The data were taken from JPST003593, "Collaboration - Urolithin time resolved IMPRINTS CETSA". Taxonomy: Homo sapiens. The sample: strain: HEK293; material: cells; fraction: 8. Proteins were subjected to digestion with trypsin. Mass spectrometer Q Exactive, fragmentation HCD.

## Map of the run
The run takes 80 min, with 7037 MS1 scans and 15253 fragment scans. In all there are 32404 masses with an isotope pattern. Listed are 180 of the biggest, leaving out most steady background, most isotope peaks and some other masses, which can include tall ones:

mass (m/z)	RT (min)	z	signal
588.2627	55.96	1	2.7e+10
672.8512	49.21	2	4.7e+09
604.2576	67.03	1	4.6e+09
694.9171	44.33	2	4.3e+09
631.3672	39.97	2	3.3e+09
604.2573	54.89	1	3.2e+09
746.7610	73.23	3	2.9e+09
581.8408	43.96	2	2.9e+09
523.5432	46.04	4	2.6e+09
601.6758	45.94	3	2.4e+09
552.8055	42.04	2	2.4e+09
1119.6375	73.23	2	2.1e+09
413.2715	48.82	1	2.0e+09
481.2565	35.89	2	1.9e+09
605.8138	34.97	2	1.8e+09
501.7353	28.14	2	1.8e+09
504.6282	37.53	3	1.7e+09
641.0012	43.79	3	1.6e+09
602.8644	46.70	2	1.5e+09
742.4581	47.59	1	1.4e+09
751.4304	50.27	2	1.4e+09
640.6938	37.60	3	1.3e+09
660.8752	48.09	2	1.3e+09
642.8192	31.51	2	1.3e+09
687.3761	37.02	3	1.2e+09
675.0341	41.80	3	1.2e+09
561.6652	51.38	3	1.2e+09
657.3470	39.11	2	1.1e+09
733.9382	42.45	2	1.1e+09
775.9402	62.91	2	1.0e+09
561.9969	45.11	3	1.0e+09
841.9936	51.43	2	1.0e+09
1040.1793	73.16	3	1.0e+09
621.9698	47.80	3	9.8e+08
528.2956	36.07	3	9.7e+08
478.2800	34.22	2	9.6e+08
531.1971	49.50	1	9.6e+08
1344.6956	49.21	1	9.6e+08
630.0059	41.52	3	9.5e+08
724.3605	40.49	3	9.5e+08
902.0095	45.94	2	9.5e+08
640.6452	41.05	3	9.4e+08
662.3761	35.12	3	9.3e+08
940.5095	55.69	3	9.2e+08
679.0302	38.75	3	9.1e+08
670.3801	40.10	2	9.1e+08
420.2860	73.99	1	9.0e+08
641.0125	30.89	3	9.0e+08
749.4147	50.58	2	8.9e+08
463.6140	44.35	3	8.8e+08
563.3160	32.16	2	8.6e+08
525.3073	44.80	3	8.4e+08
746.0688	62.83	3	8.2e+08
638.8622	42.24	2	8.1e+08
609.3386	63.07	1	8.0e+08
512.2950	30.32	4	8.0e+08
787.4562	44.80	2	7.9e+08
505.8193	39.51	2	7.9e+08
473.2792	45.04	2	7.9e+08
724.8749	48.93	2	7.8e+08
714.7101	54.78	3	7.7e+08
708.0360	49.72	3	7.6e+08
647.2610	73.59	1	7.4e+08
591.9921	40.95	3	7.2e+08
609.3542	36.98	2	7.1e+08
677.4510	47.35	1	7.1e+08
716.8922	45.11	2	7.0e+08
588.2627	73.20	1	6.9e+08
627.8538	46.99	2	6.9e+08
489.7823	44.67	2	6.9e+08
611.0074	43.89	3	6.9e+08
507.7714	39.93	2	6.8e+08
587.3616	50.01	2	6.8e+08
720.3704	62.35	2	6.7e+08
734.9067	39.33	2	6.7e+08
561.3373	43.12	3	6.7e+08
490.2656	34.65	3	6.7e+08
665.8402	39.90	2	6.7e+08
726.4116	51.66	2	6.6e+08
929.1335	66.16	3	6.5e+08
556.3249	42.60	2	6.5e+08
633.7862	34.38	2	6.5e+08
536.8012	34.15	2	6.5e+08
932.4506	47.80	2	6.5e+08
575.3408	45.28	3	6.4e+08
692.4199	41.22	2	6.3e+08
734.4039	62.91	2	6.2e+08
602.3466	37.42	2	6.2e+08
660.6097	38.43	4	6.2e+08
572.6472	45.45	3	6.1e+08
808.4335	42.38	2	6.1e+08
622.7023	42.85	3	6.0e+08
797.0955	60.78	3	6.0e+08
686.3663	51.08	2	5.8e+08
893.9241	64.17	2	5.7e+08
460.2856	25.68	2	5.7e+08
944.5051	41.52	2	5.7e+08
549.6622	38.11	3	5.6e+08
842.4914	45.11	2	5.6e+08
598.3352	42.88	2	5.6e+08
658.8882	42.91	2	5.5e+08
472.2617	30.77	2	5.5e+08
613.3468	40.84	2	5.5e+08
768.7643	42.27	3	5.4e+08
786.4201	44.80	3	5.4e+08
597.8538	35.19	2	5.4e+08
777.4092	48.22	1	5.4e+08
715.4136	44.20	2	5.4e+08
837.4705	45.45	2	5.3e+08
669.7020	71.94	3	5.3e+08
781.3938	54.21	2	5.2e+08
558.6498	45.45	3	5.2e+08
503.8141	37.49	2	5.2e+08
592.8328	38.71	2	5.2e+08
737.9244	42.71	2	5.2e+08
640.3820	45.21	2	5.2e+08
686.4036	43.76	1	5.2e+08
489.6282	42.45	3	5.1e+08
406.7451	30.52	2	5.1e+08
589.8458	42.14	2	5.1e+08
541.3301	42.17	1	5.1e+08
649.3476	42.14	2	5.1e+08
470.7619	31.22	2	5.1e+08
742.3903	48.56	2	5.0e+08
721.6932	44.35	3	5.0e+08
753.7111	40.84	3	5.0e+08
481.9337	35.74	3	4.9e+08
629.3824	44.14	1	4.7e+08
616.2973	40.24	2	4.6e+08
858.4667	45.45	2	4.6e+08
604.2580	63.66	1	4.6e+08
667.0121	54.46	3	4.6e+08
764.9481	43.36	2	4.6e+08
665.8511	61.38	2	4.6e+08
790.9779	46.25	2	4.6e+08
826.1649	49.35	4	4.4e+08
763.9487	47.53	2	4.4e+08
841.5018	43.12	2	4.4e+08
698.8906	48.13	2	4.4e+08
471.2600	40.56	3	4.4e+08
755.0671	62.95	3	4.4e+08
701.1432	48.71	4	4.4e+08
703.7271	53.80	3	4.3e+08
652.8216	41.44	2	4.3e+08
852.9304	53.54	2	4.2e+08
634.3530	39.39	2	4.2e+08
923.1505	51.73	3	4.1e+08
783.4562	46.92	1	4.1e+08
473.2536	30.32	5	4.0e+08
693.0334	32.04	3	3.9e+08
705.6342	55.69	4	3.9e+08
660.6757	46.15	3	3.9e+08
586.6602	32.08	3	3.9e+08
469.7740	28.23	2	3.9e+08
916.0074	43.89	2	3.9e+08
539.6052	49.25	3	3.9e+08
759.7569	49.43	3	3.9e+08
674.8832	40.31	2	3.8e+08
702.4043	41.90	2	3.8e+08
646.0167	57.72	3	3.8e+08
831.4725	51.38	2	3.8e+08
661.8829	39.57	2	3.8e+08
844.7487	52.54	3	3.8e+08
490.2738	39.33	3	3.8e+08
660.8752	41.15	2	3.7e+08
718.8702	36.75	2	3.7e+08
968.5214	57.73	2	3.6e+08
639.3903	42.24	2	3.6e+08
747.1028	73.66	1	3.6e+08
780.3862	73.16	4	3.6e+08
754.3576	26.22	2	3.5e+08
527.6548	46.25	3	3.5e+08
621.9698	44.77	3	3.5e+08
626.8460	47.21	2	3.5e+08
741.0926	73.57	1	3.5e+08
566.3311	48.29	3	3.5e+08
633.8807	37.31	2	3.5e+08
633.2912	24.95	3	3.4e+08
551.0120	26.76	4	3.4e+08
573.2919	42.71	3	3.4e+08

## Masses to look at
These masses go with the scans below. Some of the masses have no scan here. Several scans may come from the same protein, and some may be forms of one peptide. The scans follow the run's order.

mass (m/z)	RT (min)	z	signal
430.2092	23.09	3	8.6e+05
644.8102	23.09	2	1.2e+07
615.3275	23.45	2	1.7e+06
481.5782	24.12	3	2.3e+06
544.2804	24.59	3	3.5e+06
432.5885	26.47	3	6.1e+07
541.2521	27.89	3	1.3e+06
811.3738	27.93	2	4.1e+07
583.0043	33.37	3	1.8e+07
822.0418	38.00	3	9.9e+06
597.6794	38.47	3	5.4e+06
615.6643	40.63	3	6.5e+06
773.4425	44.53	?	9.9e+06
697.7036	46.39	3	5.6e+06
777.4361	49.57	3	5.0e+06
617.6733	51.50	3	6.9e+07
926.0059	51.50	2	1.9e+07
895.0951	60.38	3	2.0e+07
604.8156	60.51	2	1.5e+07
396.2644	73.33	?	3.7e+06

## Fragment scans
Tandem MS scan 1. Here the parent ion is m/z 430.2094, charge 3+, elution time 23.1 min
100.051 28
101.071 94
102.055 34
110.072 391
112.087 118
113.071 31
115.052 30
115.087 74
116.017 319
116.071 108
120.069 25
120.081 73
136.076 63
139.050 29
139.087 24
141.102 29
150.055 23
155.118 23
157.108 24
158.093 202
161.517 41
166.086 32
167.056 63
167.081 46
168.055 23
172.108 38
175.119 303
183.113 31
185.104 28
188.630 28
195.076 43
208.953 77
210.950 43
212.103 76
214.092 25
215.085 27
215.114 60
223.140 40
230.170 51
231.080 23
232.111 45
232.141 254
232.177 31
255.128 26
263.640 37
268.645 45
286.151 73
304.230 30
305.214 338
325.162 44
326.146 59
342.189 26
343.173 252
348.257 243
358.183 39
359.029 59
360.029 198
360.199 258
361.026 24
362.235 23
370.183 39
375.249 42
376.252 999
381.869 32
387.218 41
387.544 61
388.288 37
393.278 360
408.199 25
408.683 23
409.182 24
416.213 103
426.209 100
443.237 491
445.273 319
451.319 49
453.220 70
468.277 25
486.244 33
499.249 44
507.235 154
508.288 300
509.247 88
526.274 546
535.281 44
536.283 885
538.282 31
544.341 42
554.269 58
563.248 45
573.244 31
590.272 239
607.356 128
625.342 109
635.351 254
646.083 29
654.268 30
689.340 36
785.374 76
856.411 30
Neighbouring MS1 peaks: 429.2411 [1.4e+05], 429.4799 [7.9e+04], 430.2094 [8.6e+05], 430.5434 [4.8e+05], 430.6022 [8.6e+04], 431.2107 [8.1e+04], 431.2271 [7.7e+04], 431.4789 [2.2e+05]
Candidates:
  [+304.2071]-AC[+57.0215]VM[+15.9949]M[+15.9949]QGR | near certain
From: Purine nucleoside phosphorylase (PNP, P00491)
What each peak is: 175.119 = y1 +R; 232.141 = y2 +G; 360.199 = y3 +Q; 507.235 = y4 +M[+15.9949]; 654.268 = y5 +M[+15.9949]; 376.252 = b1 +[+304.2071]-A; 536.283 = b2 +C[+57.0215]; 635.351 = b3 +V; 157.108 = y1-H2O; 158.093 = y1-NH3; 215.114 = y2-NH3; 342.189 = y3-H2O; 343.173 = y3-NH3; 443.237 = y4-CH4SO; 590.272 = y5-CH4SO; 689.340 = y6-CH4SO; 348.257 = a1; 508.288 = a2; 607.356 = a3; 101.071 = imm. Q; 112.087 = imm. R-NH3; 305.214 = intact tag

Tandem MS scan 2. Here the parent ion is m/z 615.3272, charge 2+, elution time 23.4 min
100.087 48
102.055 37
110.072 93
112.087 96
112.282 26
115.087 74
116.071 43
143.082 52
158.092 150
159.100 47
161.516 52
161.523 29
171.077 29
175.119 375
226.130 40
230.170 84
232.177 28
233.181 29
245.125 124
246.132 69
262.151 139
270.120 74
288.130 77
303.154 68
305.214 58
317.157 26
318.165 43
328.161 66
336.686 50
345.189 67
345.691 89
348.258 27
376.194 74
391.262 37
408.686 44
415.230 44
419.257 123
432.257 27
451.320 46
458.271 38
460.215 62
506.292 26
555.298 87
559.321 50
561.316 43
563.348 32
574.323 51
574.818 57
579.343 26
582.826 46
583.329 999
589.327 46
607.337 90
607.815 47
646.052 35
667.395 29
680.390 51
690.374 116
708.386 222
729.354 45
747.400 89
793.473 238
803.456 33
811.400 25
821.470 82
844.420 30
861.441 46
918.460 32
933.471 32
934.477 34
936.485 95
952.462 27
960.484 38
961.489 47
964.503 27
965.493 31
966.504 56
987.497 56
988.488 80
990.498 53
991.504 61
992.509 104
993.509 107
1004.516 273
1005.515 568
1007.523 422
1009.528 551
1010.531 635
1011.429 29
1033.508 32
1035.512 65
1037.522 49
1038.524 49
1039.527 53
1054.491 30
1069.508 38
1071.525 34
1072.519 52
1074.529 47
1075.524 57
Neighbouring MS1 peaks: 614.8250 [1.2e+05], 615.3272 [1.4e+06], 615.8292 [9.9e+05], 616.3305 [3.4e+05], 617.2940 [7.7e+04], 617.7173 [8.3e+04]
Candidates:
  [+304.2071]-NSTTIM[+15.9949]SR | near certain
From: PABIR family member 2 (PABIR2, Q7Z309)
What each peak is: 175.119 = y1 +R; 262.151 = y2 +S; 811.400 = y7; 419.257 = b1 +[+304.2071]-N; 506.292 = b2 +S; 607.337 = b3 +T; 708.386 = b4 +T; 821.470 = b5 +I; 158.092 = y1-NH3; 245.125 = y2-NH3; 345.189 = y3-CH4SO; 458.271 = y4-CH4SO; 559.321 = y5-CH4SO; 303.154 = y5-H2O 2+; 747.400 = y7-CH4SO; 589.327 = b3-H2O; 690.374 = b4-H2O; 803.456 = b5-H2O; 1037.522 = b7-H2O; 391.262 = a1; 579.343 = a3; 680.390 = a4; 793.473 = a5; 583.329 = precursor-CH4SO 2+; 112.087 = imm. R-NH3; 305.214 = intact tag; 1038.524 = b7-H2O isotope; 1039.527 = b7-H2O 2nd isotope

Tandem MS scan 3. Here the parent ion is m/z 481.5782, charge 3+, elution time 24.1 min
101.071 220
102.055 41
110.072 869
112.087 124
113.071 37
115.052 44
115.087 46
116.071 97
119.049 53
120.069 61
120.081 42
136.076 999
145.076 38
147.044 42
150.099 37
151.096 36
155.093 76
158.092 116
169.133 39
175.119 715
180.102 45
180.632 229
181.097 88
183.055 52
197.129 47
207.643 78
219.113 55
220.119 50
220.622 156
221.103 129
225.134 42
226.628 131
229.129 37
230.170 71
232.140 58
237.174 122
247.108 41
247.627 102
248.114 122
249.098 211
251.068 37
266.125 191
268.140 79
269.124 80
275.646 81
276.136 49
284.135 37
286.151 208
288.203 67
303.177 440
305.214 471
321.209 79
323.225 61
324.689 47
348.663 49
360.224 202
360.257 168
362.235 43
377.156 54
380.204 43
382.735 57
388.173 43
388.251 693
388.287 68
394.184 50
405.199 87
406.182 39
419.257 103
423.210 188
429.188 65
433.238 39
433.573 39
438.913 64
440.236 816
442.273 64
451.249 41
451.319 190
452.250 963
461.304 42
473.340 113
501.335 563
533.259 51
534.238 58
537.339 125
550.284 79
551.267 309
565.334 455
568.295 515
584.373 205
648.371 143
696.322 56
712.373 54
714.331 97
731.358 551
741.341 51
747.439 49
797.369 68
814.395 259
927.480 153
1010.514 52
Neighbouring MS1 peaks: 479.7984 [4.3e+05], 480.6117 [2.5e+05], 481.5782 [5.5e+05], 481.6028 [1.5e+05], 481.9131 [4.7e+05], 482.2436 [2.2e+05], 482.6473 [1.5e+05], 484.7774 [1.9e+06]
Candidates:
  [+304.2071]-M[+15.9949]LM[+15.9949]YQHQR | near certain
From: tRNA (guanine(26)-N(2))-dimethyltransferase (TRMT1, Q9NXH9)
What each peak is: 175.119 = y1 +R; 303.177 = y2 +Q; 440.236 = y3 +H; 220.622 = y3 2+; 568.295 = y4 +Q; 731.358 = y5 +Y; 452.250 = b1 +[+304.2071]-M[+15.9949]; 565.334 = b2 +L; 712.373 = b3 +M[+15.9949]; 158.092 = y1-NH3; 286.151 = y2-NH3; 423.210 = y3-NH3; 550.284 = y4-H2O; 551.267 = y4-NH3; 276.136 = y4-NH3 2+; 714.331 = y5-NH3; 814.395 = y6-CH4SO; 927.480 = y7-CH4SO; 501.335 = b2-CH4SO; 648.371 = b3-CH4SO; 537.339 = a2; 266.125 = internal QH; 394.184 = internal QHQ; 429.188 = internal YQH; 101.071 = imm. Q; 110.072 = imm. H; 112.087 = imm. R-NH3; 136.076 = imm. Y; 305.214 = intact tag

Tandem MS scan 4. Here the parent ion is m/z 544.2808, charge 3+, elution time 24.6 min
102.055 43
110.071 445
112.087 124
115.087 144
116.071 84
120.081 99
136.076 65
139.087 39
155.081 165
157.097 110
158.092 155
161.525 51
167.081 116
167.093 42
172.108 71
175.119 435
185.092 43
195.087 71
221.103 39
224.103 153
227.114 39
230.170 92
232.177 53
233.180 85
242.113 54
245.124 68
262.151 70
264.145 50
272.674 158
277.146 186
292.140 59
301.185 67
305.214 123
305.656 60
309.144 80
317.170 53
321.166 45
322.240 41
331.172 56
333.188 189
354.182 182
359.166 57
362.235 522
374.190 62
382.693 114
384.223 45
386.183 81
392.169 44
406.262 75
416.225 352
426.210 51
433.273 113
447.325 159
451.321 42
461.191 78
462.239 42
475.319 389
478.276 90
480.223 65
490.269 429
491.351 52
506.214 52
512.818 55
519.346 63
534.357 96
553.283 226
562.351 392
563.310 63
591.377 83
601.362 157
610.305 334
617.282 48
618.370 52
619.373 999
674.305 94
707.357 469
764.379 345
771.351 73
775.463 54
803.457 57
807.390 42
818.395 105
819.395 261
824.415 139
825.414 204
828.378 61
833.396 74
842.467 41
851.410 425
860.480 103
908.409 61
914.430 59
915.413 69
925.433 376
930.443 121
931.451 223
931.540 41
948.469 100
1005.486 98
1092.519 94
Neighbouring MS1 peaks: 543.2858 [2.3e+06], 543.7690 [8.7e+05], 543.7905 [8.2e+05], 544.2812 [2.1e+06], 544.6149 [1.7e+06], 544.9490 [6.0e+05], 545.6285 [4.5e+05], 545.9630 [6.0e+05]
Candidates:
  [+304.2071]-GLSGPSGPGHM[+15.9949]ASR | near certain
From: Scaffold attachment factor B2 (SAFB2, Q14151)
What each peak is: 175.119 = y1 +R; 262.151 = y2 +S; 333.188 = y3 +A; 480.223 = y4 +M[+15.9949]; 617.282 = y5 +H; 309.144 = y5 2+; 674.305 = y6 +G; 771.351 = y7 +P; 386.183 = y7 2+; 828.378 = y8 +G; 915.413 = y9 +S; 362.235 = b1 +[+304.2071]-G; 475.319 = b2 +L; 562.351 = b3 +S; 619.373 = b4 +G; 803.457 = b6 +PS; 860.480 = b7 +G; 158.092 = y1-NH3; 245.124 = y2-NH3; 416.225 = y4-CH4SO; 553.283 = y5-CH4SO; 277.146 = y5-CH4SO 2+; 610.305 = y6-CH4SO; 707.357 = y7-CH4SO; 354.182 = y7-CH4SO 2+; 764.379 = y8-CH4SO; 851.410 = y9-CH4SO; 948.469 = y10-CH4SO; 1005.486 = y11-CH4SO; 1092.519 = y12-CH4SO; 601.362 = b4-H2O; 842.467 = b7-H2O; 447.325 = a2; 534.357 = a3; 591.377 = a4; 775.463 = a6; 224.103 = internal SGP-H2O; 242.113 = internal SGP; 292.140 = internal PGH; 110.071 = imm. H; 112.087 = imm. R-NH3; 305.214 = intact tag

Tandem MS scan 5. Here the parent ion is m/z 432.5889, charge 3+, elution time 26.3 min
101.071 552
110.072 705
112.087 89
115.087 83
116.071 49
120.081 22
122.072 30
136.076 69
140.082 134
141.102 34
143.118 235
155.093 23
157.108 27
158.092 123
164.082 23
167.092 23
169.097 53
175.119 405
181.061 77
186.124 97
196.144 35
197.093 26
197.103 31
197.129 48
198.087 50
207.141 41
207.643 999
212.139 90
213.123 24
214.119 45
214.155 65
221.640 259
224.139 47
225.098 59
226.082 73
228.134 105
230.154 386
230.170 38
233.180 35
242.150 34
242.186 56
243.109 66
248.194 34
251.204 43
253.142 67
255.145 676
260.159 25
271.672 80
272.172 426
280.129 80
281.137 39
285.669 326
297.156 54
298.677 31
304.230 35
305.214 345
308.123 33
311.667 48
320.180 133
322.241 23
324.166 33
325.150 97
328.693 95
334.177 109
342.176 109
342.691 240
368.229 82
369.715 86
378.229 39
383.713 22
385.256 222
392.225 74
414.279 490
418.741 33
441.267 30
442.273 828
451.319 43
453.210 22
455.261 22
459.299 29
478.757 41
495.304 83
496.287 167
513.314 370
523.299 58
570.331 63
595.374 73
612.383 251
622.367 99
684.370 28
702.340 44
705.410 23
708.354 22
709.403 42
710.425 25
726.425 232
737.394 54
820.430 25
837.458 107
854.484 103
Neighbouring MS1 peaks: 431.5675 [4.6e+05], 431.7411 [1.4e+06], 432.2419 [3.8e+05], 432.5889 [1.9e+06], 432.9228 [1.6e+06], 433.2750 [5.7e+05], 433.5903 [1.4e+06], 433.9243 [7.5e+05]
Candidates:
  [+304.2071]-HQNVQLPR | near certain
From: Polypyrimidine tract-binding protein 1 (PTBP1, P26599)
What each peak is: 175.119 = y1 +R; 272.172 = y2 +P; 385.256 = y3 +L; 513.314 = y4 +Q; 612.383 = y5 +V; 726.425 = y6 +N; 854.484 = y7 +Q; 442.273 = b1 +[+304.2071]-H; 221.640 = b1 2+; 570.331 = b2 +Q; 285.669 = b2 2+; 684.370 = b3 +N; 342.691 = b3 2+; 392.225 = b4 2+ +V; 157.108 = y1-H2O; 158.092 = y1-NH3; 255.145 = y2-NH3; 368.229 = y3-NH3; 495.304 = y4-H2O; 496.287 = y4-NH3; 709.403 = y6-NH3; 837.458 = y7-NH3; 334.177 = b3-NH3 2+; 383.713 = b4-NH3 2+; 414.279 = a1; 186.124 = internal NV-CO; 214.119 = internal NV; 214.155 = internal QL-CO; 228.134 = internal VQ; 242.150 = internal QL; 243.109 = internal QN; 342.176 = internal QNV; 455.261 = internal NVQL; 101.071 = imm. Q; 110.072 = imm. H; 112.087 = imm. R-NH3; 305.214 = intact tag

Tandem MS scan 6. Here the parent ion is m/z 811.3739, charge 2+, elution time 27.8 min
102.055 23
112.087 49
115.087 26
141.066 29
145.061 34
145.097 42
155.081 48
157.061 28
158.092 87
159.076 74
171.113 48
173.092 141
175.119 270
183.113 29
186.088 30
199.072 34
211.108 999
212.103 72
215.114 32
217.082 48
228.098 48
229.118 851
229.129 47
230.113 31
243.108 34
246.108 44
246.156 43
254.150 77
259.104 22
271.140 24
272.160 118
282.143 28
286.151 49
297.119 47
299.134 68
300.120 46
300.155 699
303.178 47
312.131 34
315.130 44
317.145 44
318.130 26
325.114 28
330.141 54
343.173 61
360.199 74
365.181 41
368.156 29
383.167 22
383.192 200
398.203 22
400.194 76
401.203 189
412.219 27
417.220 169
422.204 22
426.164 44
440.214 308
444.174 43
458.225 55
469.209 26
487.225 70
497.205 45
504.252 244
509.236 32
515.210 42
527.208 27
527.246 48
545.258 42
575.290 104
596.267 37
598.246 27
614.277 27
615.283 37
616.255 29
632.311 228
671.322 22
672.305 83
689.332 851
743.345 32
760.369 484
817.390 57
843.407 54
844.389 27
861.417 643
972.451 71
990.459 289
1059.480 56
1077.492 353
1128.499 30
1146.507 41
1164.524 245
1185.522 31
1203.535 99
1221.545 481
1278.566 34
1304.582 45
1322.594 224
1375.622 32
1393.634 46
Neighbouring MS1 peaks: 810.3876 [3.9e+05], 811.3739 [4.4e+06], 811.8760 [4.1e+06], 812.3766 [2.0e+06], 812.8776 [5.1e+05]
Candidates:
  [+42.0106]-SVATGSSETAGGASGGGAR | near certain
From: Protein phosphatase 1 regulatory subunit 14C (PPP1R14C, Q8TAE6)
What each peak is: 175.119 = y1 +R; 246.156 = y2 +A; 303.178 = y3 +G; 360.199 = y4 +G; 417.220 = y5 +G; 504.252 = y6 +S; 575.290 = y7 +A; 632.311 = y8 +G; 689.332 = y9 +G; 760.369 = y10 +A; 861.417 = y11 +T; 990.459 = y12 +E; 1077.492 = y13 +S; 1164.524 = y14 +S; 1221.545 = y15 +G; 1322.594 = y16 +T; 1393.634 = y17 +A; 229.118 = b2 +[+42.0106]-SV; 300.155 = b3 +A; 401.203 = b4 +T; 458.225 = b5 +G; 545.258 = b6 +S; 158.092 = y1-NH3; 229.129 = y2-NH3; 286.151 = y3-NH3; 343.173 = y4-NH3; 400.194 = y5-NH3; 487.225 = y6-NH3; 615.283 = y8-NH3; 671.322 = y9-H2O; 672.305 = y9-NH3; 743.345 = y10-NH3; 843.407 = y11-H2O; 844.389 = y11-NH3; 422.204 = y11-H2O 2+; 972.451 = y12-H2O; 1059.480 = y13-H2O; 1146.507 = y14-H2O; 1203.535 = y15-H2O; 1304.582 = y16-H2O; 1375.622 = y17-H2O; 211.108 = b2-H2O; 282.143 = b3-H2O; 383.192 = b4-H2O; 440.214 = b5-H2O; 527.246 = b6-H2O; 614.277 = b7-H2O; 102.055 = a1; 272.160 = a3; 141.066 = internal TG-H2O; 145.061 = internal GS; 145.097 = internal AT-CO; 155.081 = internal AT-H2O; 159.076 = internal TG; 171.113 = internal VA; 173.092 = internal AT; 186.088 = internal AGG; 199.072 = internal SE-H2O; 212.103 = internal ATG-H2O; 217.082 = internal SE; 228.098 = internal TGS-H2O; 230.113 = internal ATG; 243.108 = internal GGGA; 246.108 = internal TGS; 259.104 = internal SGGG; 300.120 = internal SET-H2O; 317.145 = internal ATGS; 318.130 = internal SET; 112.087 = imm. R-NH3

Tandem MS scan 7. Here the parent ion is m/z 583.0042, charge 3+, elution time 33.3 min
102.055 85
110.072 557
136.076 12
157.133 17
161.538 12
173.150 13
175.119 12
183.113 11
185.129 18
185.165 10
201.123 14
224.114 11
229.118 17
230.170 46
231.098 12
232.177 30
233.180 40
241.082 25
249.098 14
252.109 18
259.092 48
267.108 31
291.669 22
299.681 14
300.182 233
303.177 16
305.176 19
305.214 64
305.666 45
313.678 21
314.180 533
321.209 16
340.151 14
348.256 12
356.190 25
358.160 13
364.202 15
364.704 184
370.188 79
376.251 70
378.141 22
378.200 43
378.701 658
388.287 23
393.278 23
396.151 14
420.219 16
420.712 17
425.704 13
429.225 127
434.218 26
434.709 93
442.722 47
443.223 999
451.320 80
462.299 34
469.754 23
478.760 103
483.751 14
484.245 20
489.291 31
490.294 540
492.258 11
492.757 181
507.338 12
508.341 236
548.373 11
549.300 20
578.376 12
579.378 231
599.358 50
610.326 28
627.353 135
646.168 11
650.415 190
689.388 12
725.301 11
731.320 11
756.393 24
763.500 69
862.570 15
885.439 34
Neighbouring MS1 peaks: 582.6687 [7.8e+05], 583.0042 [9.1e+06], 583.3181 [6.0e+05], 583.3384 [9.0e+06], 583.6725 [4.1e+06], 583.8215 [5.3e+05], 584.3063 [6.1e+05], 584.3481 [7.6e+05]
Candidates:
  [+304.2071]-ANHEEVLAAGK[+304.2071] | near certain
From: Purine nucleoside phosphorylase (PNP, P00491)
What each peak is: 451.320 = y1 +K[+304.2071]; 508.341 = y2 +G; 579.378 = y3 +A; 650.415 = y4 +A; 763.500 = y5 +L; 862.570 = y6 +V; 376.251 = b1 +[+304.2071]-A; 490.294 = b2 +N; 627.353 = b3 +H; 314.180 = b3 2+; 756.393 = b4 +E; 378.701 = b4 2+; 885.439 = b5 +E; 443.223 = b5 2+; 492.757 = b6 2+ +V; 549.300 = b7 2+ +L; 610.326 = b3-NH3; 305.176 = b3-H2O 2+; 305.666 = b3-NH3 2+; 370.188 = b4-NH3 2+; 434.218 = b5-H2O 2+; 434.709 = b5-NH3 2+; 483.751 = b6-H2O 2+; 484.245 = b6-NH3 2+; 348.256 = a1; 462.299 = a2; 599.358 = a3; 157.133 = internal LA-CO; 185.129 = internal LA; 201.123 = internal EV-CO; 224.114 = internal NH-CO; 229.118 = internal EV; 231.098 = internal EE-CO; 241.082 = internal EE-H2O; 249.098 = internal HE-H2O; 252.109 = internal NH; 259.092 = internal EE; 267.108 = internal HE; 340.151 = internal EEV-H2O; 358.160 = internal EEV; 378.141 = internal HEE-H2O; 396.151 = internal HEE; 102.055 = imm. E; 110.072 = imm. H; 305.214 = intact tag

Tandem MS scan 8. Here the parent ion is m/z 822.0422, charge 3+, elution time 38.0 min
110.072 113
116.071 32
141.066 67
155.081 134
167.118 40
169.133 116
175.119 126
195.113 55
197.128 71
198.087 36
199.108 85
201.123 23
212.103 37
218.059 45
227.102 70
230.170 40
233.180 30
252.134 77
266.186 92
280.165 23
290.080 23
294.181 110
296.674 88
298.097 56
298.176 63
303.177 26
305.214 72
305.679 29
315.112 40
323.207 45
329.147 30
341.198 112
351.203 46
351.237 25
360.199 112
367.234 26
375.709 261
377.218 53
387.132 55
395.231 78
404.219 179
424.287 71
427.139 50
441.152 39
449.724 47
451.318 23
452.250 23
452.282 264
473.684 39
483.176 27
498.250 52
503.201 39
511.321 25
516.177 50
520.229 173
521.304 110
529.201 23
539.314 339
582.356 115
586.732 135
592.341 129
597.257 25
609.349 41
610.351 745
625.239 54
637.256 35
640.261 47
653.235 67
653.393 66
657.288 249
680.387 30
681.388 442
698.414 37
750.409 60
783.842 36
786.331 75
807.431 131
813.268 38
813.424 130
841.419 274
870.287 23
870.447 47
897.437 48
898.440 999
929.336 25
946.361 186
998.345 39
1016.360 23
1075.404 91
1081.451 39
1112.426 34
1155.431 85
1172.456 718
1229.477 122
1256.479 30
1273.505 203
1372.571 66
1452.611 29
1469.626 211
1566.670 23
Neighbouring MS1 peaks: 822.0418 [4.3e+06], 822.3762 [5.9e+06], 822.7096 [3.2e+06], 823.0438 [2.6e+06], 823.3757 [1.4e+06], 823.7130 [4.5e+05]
Candidates:
  [+304.2071]-FSAAC[+57.0215]GPPVTPEC[+57.0215]EHC[+57.0215]GQR | near certain
From: tRNA (guanine(26)-N(2))-dimethyltransferase (TRMT1, Q9NXH9)
What each peak is: 175.119 = y1 +R; 303.177 = y2 +Q; 360.199 = y3 +G; 520.229 = y4 +C[+57.0215]; 657.288 = y5 +H; 329.147 = y5 2+; 786.331 = y6 +E; 946.361 = y7 +C[+57.0215]; 473.684 = y7 2+; 1075.404 = y8 +E; 1172.456 = y9 +P; 586.732 = y9 2+; 1273.505 = y10 +T; 637.256 = y10 2+; 1372.571 = y11 +V; 1469.626 = y12 +P; 1566.670 = y13 +P; 783.842 = y13 2+; 452.282 = b1 +[+304.2071]-F; 539.314 = b2 +S; 610.351 = b3 +A; 681.388 = b4 +A; 841.419 = b5 +C[+57.0215]; 898.440 = b6 +G; 503.201 = y4-NH3; 640.261 = y5-NH3; 929.336 = y7-NH3; 529.201 = y8-H2O 2+; 1155.431 = y9-NH3; 1256.479 = y10-NH3; 1452.611 = y12-NH3; 521.304 = b2-H2O; 592.341 = b3-H2O; 424.287 = a1; 511.321 = a2; 582.356 = a3; 653.393 = a4; 813.424 = a5; 870.447 = a6; 155.081 = internal GP; 167.118 = internal PP-CO; 169.133 = internal PV-CO; 195.113 = internal PP; 197.128 = internal PV; 199.108 = internal TP; 201.123 = internal VT; 218.059 = internal C[+57.0215]G; 227.102 = internal PE; 252.134 = internal GPP; 280.165 = internal PVT-H2O; 290.080 = internal EC[+57.0215]; 294.181 = internal PPV; 298.097 = internal HC[+57.0215]; 298.176 = internal PVT; 315.112 = internal C[+57.0215]GP; 351.203 = internal GPPV; 387.132 = internal PEC[+57.0215]; 395.231 = internal PPVT; 427.139 = internal C[+57.0215]EH; 483.176 = internal HC[+57.0215]GQ; 516.177 = internal PEC[+57.0215]E; 653.235 = internal PEC[+57.0215]EH; 813.268 = internal PEC[+57.0215]EHC[+57.0215]; 110.072 = imm. H; 305.214 = intact tag

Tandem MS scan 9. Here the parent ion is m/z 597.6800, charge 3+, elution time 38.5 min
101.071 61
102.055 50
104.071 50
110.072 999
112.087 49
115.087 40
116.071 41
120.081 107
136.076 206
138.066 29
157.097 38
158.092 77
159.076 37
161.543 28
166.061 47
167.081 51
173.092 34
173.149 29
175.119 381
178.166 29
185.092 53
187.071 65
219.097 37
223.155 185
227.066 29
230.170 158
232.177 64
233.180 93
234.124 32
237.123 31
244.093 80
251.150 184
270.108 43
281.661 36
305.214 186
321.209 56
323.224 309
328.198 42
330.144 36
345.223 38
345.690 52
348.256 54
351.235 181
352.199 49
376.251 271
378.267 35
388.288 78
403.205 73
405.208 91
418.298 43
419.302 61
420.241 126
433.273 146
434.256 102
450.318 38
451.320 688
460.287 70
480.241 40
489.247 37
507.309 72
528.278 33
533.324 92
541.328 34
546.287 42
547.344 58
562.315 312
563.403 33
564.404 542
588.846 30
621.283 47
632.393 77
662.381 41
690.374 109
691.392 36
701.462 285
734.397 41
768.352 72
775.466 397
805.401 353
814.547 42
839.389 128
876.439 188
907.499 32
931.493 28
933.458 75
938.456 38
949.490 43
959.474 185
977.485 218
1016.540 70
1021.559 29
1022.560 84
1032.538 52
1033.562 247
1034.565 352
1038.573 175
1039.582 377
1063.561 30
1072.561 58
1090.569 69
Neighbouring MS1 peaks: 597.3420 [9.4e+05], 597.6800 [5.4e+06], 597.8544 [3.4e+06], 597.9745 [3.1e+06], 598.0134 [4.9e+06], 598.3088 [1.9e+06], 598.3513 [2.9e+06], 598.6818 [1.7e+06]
Candidates:
  [+304.2071]-AGEQDATIHLK[+304.2071] | near certain
From: Neural cell adhesion molecule 1 (NCAM1, P13591)
What each peak is: 451.320 = y1 +K[+304.2071]; 564.404 = y2 +L; 701.462 = y3 +H; 351.235 = y3 2+; 814.547 = y4 +I; 376.251 = b1 +[+304.2071]-A; 433.273 = b2 +G; 562.315 = b3 +E; 690.374 = b4 +Q; 805.401 = b5 +D; 876.439 = b6 +A; 977.485 = b7 +T; 1090.569 = b8 +I; 959.474 = b7-H2O; 1072.561 = b8-H2O; 348.256 = a1; 662.381 = a4; 949.490 = a7; 159.076 = internal GE-CO; 173.092 = internal AT; 187.071 = internal GE; 223.155 = internal IH-CO; 244.093 = internal QD; 251.150 = internal IH; 352.199 = internal TIH; 101.071 = imm. Q; 102.055 = imm. E; 110.072 = imm. H; 305.214 = intact tag

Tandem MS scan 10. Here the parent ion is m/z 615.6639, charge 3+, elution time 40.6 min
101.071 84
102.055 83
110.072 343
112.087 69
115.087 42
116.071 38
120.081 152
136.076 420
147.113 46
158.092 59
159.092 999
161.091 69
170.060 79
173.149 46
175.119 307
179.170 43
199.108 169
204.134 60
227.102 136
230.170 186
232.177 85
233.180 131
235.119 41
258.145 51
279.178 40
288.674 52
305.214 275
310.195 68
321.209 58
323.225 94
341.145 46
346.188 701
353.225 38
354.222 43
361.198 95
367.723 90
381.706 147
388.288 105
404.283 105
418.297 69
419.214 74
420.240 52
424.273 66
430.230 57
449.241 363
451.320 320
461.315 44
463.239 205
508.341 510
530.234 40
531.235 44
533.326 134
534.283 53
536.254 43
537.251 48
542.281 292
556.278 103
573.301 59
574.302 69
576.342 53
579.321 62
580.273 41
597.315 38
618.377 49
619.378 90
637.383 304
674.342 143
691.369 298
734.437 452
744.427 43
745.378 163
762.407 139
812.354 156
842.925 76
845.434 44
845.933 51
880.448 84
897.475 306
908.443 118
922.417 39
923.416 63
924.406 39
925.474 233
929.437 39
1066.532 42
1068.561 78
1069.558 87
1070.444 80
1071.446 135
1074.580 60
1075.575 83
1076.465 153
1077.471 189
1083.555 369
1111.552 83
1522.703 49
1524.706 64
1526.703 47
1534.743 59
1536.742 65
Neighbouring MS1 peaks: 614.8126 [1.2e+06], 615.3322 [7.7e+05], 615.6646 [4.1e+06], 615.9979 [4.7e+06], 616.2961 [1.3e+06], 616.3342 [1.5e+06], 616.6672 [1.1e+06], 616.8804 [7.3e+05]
Candidates:
  [+304.2071]-RDDAYWPEGK[+304.2071] | near certain
From: Scaffold attachment factor B2 (SAFB2, Q14151)
What each peak is: 451.320 = y1 +K[+304.2071]; 508.341 = y2 +G; 637.383 = y3 +E; 734.437 = y4 +P; 367.723 = y4 2+; 461.315 = b1 +[+304.2071]-R; 576.342 = b2 +D; 288.674 = b2 2+; 691.369 = b3 +D; 346.188 = b3 2+; 762.407 = b4 +A; 381.706 = b4 2+; 925.474 = b5 +Y; 463.239 = b5 2+; 1111.552 = b6 +W; 556.278 = b6 2+; 619.378 = y3-H2O; 674.342 = b3-NH3; 745.378 = b4-NH3; 908.443 = b5-NH3; 897.475 = a5; 1083.555 = a6; 199.108 = internal PE-CO; 227.102 = internal PE; 102.055 = imm. E; 112.087 = imm. R-NH3; 136.076 = imm. Y; 159.092 = imm. W; 305.214 = intact tag

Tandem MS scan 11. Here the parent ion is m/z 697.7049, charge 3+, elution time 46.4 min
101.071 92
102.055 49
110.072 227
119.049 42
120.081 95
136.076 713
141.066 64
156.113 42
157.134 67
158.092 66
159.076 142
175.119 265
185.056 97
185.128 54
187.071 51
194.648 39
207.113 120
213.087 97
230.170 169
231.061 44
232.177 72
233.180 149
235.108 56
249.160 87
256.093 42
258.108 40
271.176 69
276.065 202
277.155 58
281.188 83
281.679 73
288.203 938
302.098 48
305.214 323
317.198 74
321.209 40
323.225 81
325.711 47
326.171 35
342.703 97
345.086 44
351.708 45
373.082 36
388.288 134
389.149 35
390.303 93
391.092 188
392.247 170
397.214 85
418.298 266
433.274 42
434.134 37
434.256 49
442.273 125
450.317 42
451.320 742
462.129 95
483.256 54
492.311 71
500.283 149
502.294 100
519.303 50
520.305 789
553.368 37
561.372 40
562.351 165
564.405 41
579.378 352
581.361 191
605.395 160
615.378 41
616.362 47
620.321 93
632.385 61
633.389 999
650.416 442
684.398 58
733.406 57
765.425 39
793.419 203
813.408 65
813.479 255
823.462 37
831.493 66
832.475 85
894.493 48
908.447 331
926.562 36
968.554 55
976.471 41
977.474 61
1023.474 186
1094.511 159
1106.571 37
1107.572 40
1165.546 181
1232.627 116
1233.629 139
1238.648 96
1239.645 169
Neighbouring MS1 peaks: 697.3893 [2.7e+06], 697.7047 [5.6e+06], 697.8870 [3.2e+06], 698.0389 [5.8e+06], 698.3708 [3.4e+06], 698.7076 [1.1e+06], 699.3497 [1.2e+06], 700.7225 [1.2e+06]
Candidates:
  [+304.2071]-SQIC[+57.0215]DN[+0.9840]AALYAQK[+304.2071] | near certain
From: Exportin-2 (CSE1L, P55060)
What each peak is: 451.320 = y1 +K[+304.2071]; 579.378 = y2 +Q; 650.416 = y3 +A; 325.711 = y3 2+; 813.479 = y4 +Y; 926.562 = y5 +L; 392.247 = b1 +[+304.2071]-S; 520.305 = b2 +Q; 633.389 = b3 +I; 793.419 = b4 +C[+57.0215]; 908.447 = b5 +D; 1023.474 = b6 +N[+0.9840]; 1094.511 = b7 +A; 1165.546 = b8 +A; 561.372 = y2-H2O; 562.351 = y2-NH3; 281.679 = y2-NH3 2+; 317.198 = y3-NH3 2+; 502.294 = b2-H2O; 615.378 = b3-H2O; 616.362 = b3-NH3; 492.311 = a2; 605.395 = a3; 765.425 = a4; 157.134 = internal AL-CO; 159.076 = internal N[+0.9840]A-CO; 185.128 = internal AL; 187.071 = internal N[+0.9840]A; 207.113 = internal YA-CO; 231.061 = internal DN[+0.9840]; 235.108 = internal YA; 249.160 = internal LY-CO; 258.108 = internal N[+0.9840]AA; 276.065 = internal C[+57.0215]D; 277.155 = internal LY; 302.098 = internal DN[+0.9840]A; 389.149 = internal IC[+57.0215]D; 391.092 = internal C[+57.0215]DN[+0.9840]; 462.129 = internal C[+57.0215]DN[+0.9840]A; 101.071 = imm. Q; 136.076 = imm. Y; 305.214 = intact tag

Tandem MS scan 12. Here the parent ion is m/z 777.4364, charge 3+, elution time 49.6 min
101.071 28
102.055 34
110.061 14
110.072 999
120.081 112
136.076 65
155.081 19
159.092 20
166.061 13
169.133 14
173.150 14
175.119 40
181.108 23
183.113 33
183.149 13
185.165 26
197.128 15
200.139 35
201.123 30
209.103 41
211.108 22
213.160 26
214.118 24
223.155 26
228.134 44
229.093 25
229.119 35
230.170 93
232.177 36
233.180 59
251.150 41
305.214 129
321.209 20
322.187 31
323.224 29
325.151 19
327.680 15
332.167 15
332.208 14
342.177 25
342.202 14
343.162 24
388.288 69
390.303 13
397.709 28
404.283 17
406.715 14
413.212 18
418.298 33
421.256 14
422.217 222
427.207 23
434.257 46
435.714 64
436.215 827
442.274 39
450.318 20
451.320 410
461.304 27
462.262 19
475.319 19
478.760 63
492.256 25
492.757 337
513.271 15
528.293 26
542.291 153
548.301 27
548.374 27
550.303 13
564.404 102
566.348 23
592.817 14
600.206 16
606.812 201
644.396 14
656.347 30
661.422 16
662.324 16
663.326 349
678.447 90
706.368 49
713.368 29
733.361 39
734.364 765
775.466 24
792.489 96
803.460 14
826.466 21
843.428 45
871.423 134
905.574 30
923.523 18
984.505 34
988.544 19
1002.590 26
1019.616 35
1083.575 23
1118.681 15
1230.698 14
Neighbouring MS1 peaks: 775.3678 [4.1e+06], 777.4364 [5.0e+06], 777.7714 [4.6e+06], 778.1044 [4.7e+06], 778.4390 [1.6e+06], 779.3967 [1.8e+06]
Candidates:
  [+304.2071]-ENDAHLVEVNLNNIK[+304.2071] | near certain
From: Tropomodulin-3 (TMOD3, Q9NYL9)
What each peak is: 451.320 = y1 +K[+304.2071]; 564.404 = y2 +I; 678.447 = y3 +N; 792.489 = y4 +N; 905.574 = y5 +L; 1019.616 = y6 +N; 1118.681 = y7 +V; 434.257 = b1 +[+304.2071]-E; 548.301 = b2 +N; 663.326 = b3 +D; 734.364 = b4 +A; 871.423 = b5 +H; 436.215 = b5 2+; 984.505 = b6 +L; 492.757 = b6 2+; 1083.575 = b7 +V; 542.291 = b7 2+; 606.812 = b8 2+ +E; 656.347 = b9 2+ +V; 713.368 = b10 2+ +N; 661.422 = y3-NH3; 775.466 = y4-NH3; 1002.590 = y6-NH3; 1230.698 = y8-NH3; 427.207 = b5-H2O 2+; 706.368 = a4; 843.428 = a5; 181.108 = internal AH-CO; 185.165 = internal LV-CO; 200.139 = internal NL-CO; 201.123 = internal VE-CO; 209.103 = internal AH; 211.108 = internal VE-H2O; 213.160 = internal LV; 214.118 = internal VN; 223.155 = internal HL-CO; 228.134 = internal NL; 229.093 = internal NN; 229.119 = internal VE; 251.150 = internal HL; 322.187 = internal AHL; 325.151 = internal EVN-H2O; 342.177 = internal NLN; 342.202 = internal LVE; 343.162 = internal EVN; 421.256 = internal AHLV; 102.055 = imm. E; 110.072 = imm. H; 305.214 = intact tag

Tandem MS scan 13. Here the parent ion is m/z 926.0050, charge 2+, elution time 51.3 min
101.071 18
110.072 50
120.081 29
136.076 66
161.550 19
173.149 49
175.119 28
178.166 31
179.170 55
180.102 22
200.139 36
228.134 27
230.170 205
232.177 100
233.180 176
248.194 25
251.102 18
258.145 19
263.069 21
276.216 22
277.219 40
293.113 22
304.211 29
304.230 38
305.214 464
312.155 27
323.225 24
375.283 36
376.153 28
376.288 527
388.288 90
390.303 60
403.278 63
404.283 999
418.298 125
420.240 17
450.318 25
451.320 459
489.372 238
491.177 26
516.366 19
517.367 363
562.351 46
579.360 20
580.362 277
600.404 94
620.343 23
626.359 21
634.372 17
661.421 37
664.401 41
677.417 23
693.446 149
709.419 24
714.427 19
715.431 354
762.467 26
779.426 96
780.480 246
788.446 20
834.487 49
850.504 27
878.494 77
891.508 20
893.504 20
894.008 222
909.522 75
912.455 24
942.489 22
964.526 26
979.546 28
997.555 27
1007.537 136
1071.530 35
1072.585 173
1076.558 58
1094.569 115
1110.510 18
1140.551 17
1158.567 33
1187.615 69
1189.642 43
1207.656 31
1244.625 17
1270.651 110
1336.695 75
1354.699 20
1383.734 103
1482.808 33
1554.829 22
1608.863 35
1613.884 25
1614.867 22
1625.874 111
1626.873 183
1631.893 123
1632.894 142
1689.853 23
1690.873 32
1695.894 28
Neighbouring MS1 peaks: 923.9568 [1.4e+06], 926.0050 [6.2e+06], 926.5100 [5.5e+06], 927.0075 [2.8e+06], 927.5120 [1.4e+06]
Candidates:
  [+304.2071]-VIM[+15.9949]DYESLEK[+304.2071] | near certain
From: Purine nucleoside phosphorylase (PNP, P00491)
What each peak is: 451.320 = y1 +K[+304.2071]; 580.362 = y2 +E; 693.446 = y3 +L; 780.480 = y4 +S; 909.522 = y5 +E; 1072.585 = y6 +Y; 1187.615 = y7 +D; 404.283 = b1 +[+304.2071]-V; 517.367 = b2 +I; 664.401 = b3 +M[+15.9949]; 779.426 = b4 +D; 942.489 = b5 +Y; 1071.530 = b6 +E; 1158.567 = b7 +S; 562.351 = y2-H2O; 762.467 = y4-H2O; 891.508 = y5-H2O; 1270.651 = y8-CH4SO; 1383.734 = y9-CH4SO; 600.404 = b3-CH4SO; 715.431 = b4-CH4SO; 878.494 = b5-CH4SO; 1007.537 = b6-CH4SO; 1094.569 = b7-CH4SO; 1140.551 = b7-H2O; 1207.656 = b8-CH4SO; 1336.695 = b9-CH4SO; 376.288 = a1; 489.372 = a2; 894.008 = precursor-CH4SO 2+; 263.069 = internal M[+15.9949]D; 293.113 = internal YE; 376.153 = internal IM[+15.9949]D; 136.076 = imm. Y; 305.214 = intact tag

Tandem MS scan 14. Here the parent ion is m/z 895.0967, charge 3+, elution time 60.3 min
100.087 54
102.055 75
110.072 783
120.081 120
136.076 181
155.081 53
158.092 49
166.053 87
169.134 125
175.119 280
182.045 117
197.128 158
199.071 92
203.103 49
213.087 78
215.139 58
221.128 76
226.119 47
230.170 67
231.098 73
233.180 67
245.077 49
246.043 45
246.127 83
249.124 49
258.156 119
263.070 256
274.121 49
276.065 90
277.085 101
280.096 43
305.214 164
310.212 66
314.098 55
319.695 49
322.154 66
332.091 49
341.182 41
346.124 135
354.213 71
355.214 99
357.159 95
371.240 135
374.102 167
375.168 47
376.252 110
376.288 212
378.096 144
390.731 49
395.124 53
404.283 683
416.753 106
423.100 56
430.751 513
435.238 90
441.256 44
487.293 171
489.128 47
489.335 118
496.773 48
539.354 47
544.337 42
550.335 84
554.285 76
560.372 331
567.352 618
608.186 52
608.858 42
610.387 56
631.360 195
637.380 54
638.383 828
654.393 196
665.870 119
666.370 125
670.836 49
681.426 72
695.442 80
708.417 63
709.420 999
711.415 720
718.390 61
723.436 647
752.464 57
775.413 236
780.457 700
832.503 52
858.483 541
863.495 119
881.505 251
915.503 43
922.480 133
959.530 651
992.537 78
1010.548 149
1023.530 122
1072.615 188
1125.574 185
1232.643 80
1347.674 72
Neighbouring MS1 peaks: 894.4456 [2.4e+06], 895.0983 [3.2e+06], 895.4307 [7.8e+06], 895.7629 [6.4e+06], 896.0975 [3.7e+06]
Candidates:
  [+304.2071]-VYAAATEDM[+15.9949]DC[+57.0215]LTFGSPVLM[+15.9949]R | near certain
From: Flap endonuclease 1 (FEN1, P39748)
What each peak is: 175.119 = y1 +R; 322.154 = y2 +M[+15.9949]; 435.238 = y3 +L; 631.360 = y5 +PV; 718.390 = y6 +S; 775.413 = y7 +G; 922.480 = y8 +F; 1023.530 = y9 +T; 404.283 = b1 +[+304.2071]-V; 638.383 = b3 +YA; 709.420 = b4 +A; 780.457 = b5 +A; 881.505 = b6 +T; 1010.548 = b7 +E; 1125.574 = b8 +D; 158.092 = y1-NH3; 258.156 = y2-CH4SO; 371.240 = y3-CH4SO; 654.393 = y6-CH4SO; 711.415 = y7-CH4SO; 858.483 = y8-CH4SO; 959.530 = y9-CH4SO; 1072.615 = y10-CH4SO; 1232.643 = y11-CH4SO; 1347.674 = y12-CH4SO; 863.495 = b6-H2O; 992.537 = b7-H2O; 376.288 = a1; 539.354 = a2; 610.387 = a3; 681.426 = a4; 752.464 = a5; 310.212 = internal PVL; 341.182 = internal GSPV; 346.124 = internal TED; 357.159 = internal C[+57.0215]LT-H2O; 375.168 = internal C[+57.0215]LT; 378.096 = internal DM[+15.9949]D; 423.100 = internal M[+15.9949]DC[+57.0215]; 102.055 = imm. E; 120.081 = imm. F; 136.076 = imm. Y; 305.214 = intact tag

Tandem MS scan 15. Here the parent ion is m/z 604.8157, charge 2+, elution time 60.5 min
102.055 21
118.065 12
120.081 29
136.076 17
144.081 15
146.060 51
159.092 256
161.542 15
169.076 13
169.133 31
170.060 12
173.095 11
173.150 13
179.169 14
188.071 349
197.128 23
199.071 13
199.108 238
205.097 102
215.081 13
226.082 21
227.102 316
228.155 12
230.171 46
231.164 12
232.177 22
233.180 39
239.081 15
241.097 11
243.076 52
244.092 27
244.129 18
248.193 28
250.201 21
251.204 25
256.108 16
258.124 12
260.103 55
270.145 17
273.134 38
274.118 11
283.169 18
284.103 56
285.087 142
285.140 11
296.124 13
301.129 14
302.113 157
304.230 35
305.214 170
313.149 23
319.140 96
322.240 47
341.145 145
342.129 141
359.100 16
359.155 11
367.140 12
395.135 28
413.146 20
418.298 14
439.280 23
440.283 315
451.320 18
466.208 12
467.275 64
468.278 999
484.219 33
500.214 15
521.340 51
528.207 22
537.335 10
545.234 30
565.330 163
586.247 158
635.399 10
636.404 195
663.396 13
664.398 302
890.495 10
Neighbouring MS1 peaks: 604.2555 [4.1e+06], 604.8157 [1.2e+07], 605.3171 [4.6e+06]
Candidates:
  [+304.2071]-YPVPENW | very likely
From: Flap endonuclease 1 (FEN1, P39748)
What each peak is: 205.097 = y1 +W; 319.140 = y2 +N; 545.234 = y4 +PE; 468.278 = b1 +[+304.2071]-Y; 565.330 = b2 +P; 664.398 = b3 +V; 890.495 = b5 +PE; 301.129 = y2-H2O; 302.113 = y2-NH3; 528.207 = y4-NH3; 440.283 = a1; 537.335 = a2; 636.404 = a3; 169.133 = internal PV-CO; 197.128 = internal PV; 199.108 = internal PE-CO; 226.082 = internal EN-H2O; 227.102 = internal PE; 244.092 = internal EN; 341.145 = internal PEN; 102.055 = imm. E; 136.076 = imm. Y; 159.092 = imm. W; 305.214 = intact tag

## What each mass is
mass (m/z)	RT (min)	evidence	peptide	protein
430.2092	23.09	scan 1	[+304.2071]-AC[+57.0215]VM[+15.9949]M[+15.9949]QGR	PNP
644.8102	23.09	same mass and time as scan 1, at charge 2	[+304.2071]-AC[+57.0215]VM[+15.9949]M[+15.9949]QGR	PNP
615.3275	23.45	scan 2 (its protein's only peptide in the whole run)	[+304.2071]-NSTTIM[+15.9949]SR	PABIR2 (rests on one peptide)
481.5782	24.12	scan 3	[+304.2071]-M[+15.9949]LM[+15.9949]YQHQR	TRMT1
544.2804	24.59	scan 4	[+304.2071]-GLSGPSGPGHM[+15.9949]ASR	SAFB2
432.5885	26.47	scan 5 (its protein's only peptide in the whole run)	[+304.2071]-HQNVQLPR	PTBP1 (rests on one peptide)
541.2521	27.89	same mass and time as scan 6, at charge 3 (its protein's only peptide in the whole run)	[+42.0106]-SVATGSSETAGGASGGGAR	PPP1R14C (rests on one peptide)
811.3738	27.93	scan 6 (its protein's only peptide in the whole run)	[+42.0106]-SVATGSSETAGGASGGGAR	PPP1R14C (rests on one peptide)
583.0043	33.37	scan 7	[+304.2071]-ANHEEVLAAGK[+304.2071]	PNP
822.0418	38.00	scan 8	[+304.2071]-FSAAC[+57.0215]GPPVTPEC[+57.0215]EHC[+57.0215]GQR	TRMT1
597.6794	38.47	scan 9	[+304.2071]-AGEQDATIHLK[+304.2071]	NCAM1
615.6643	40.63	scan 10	[+304.2071]-RDDAYWPEGK[+304.2071]	SAFB2
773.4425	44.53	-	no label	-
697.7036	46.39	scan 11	[+304.2071]-SQIC[+57.0215]DN[+0.9840]AALYAQK[+304.2071]	CSE1L
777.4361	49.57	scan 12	[+304.2071]-ENDAHLVEVNLNNIK[+304.2071]	TMOD3
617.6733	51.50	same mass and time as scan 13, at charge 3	[+304.2071]-VIM[+15.9949]DYESLEK[+304.2071]	PNP
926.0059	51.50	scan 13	[+304.2071]-VIM[+15.9949]DYESLEK[+304.2071]	PNP
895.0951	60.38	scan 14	[+304.2071]-VYAAATEDM[+15.9949]DC[+57.0215]LTFGSPVLM[+15.9949]R	FEN1
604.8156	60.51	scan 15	[+304.2071]-YPVPENW	FEN1
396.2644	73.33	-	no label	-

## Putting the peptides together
- Scans 1, 7 and 13: 3 peptides of Purine nucleoside phosphorylase (PNP, P00491). These scans cover residues 77-84 and 245-265 of its 289 residues.
- Scans 3 and 8: 2 peptides of tRNA (guanine(26)-N(2))-dimethyltransferase (TRMT1, Q9NXH9). These scans cover residues 215-222 and 372-390 of its 659 residues.
- Scans 4 and 10: 2 peptides of Scaffold attachment factor B2 (SAFB2, Q14151). These scans cover residues 737-746 and 884-897 of its 953 residues.
- Scans 14 and 15: 2 peptides of Flap endonuclease 1 (FEN1, P39748). These scans cover residues 172-192 and 268-274 of its 380 residues.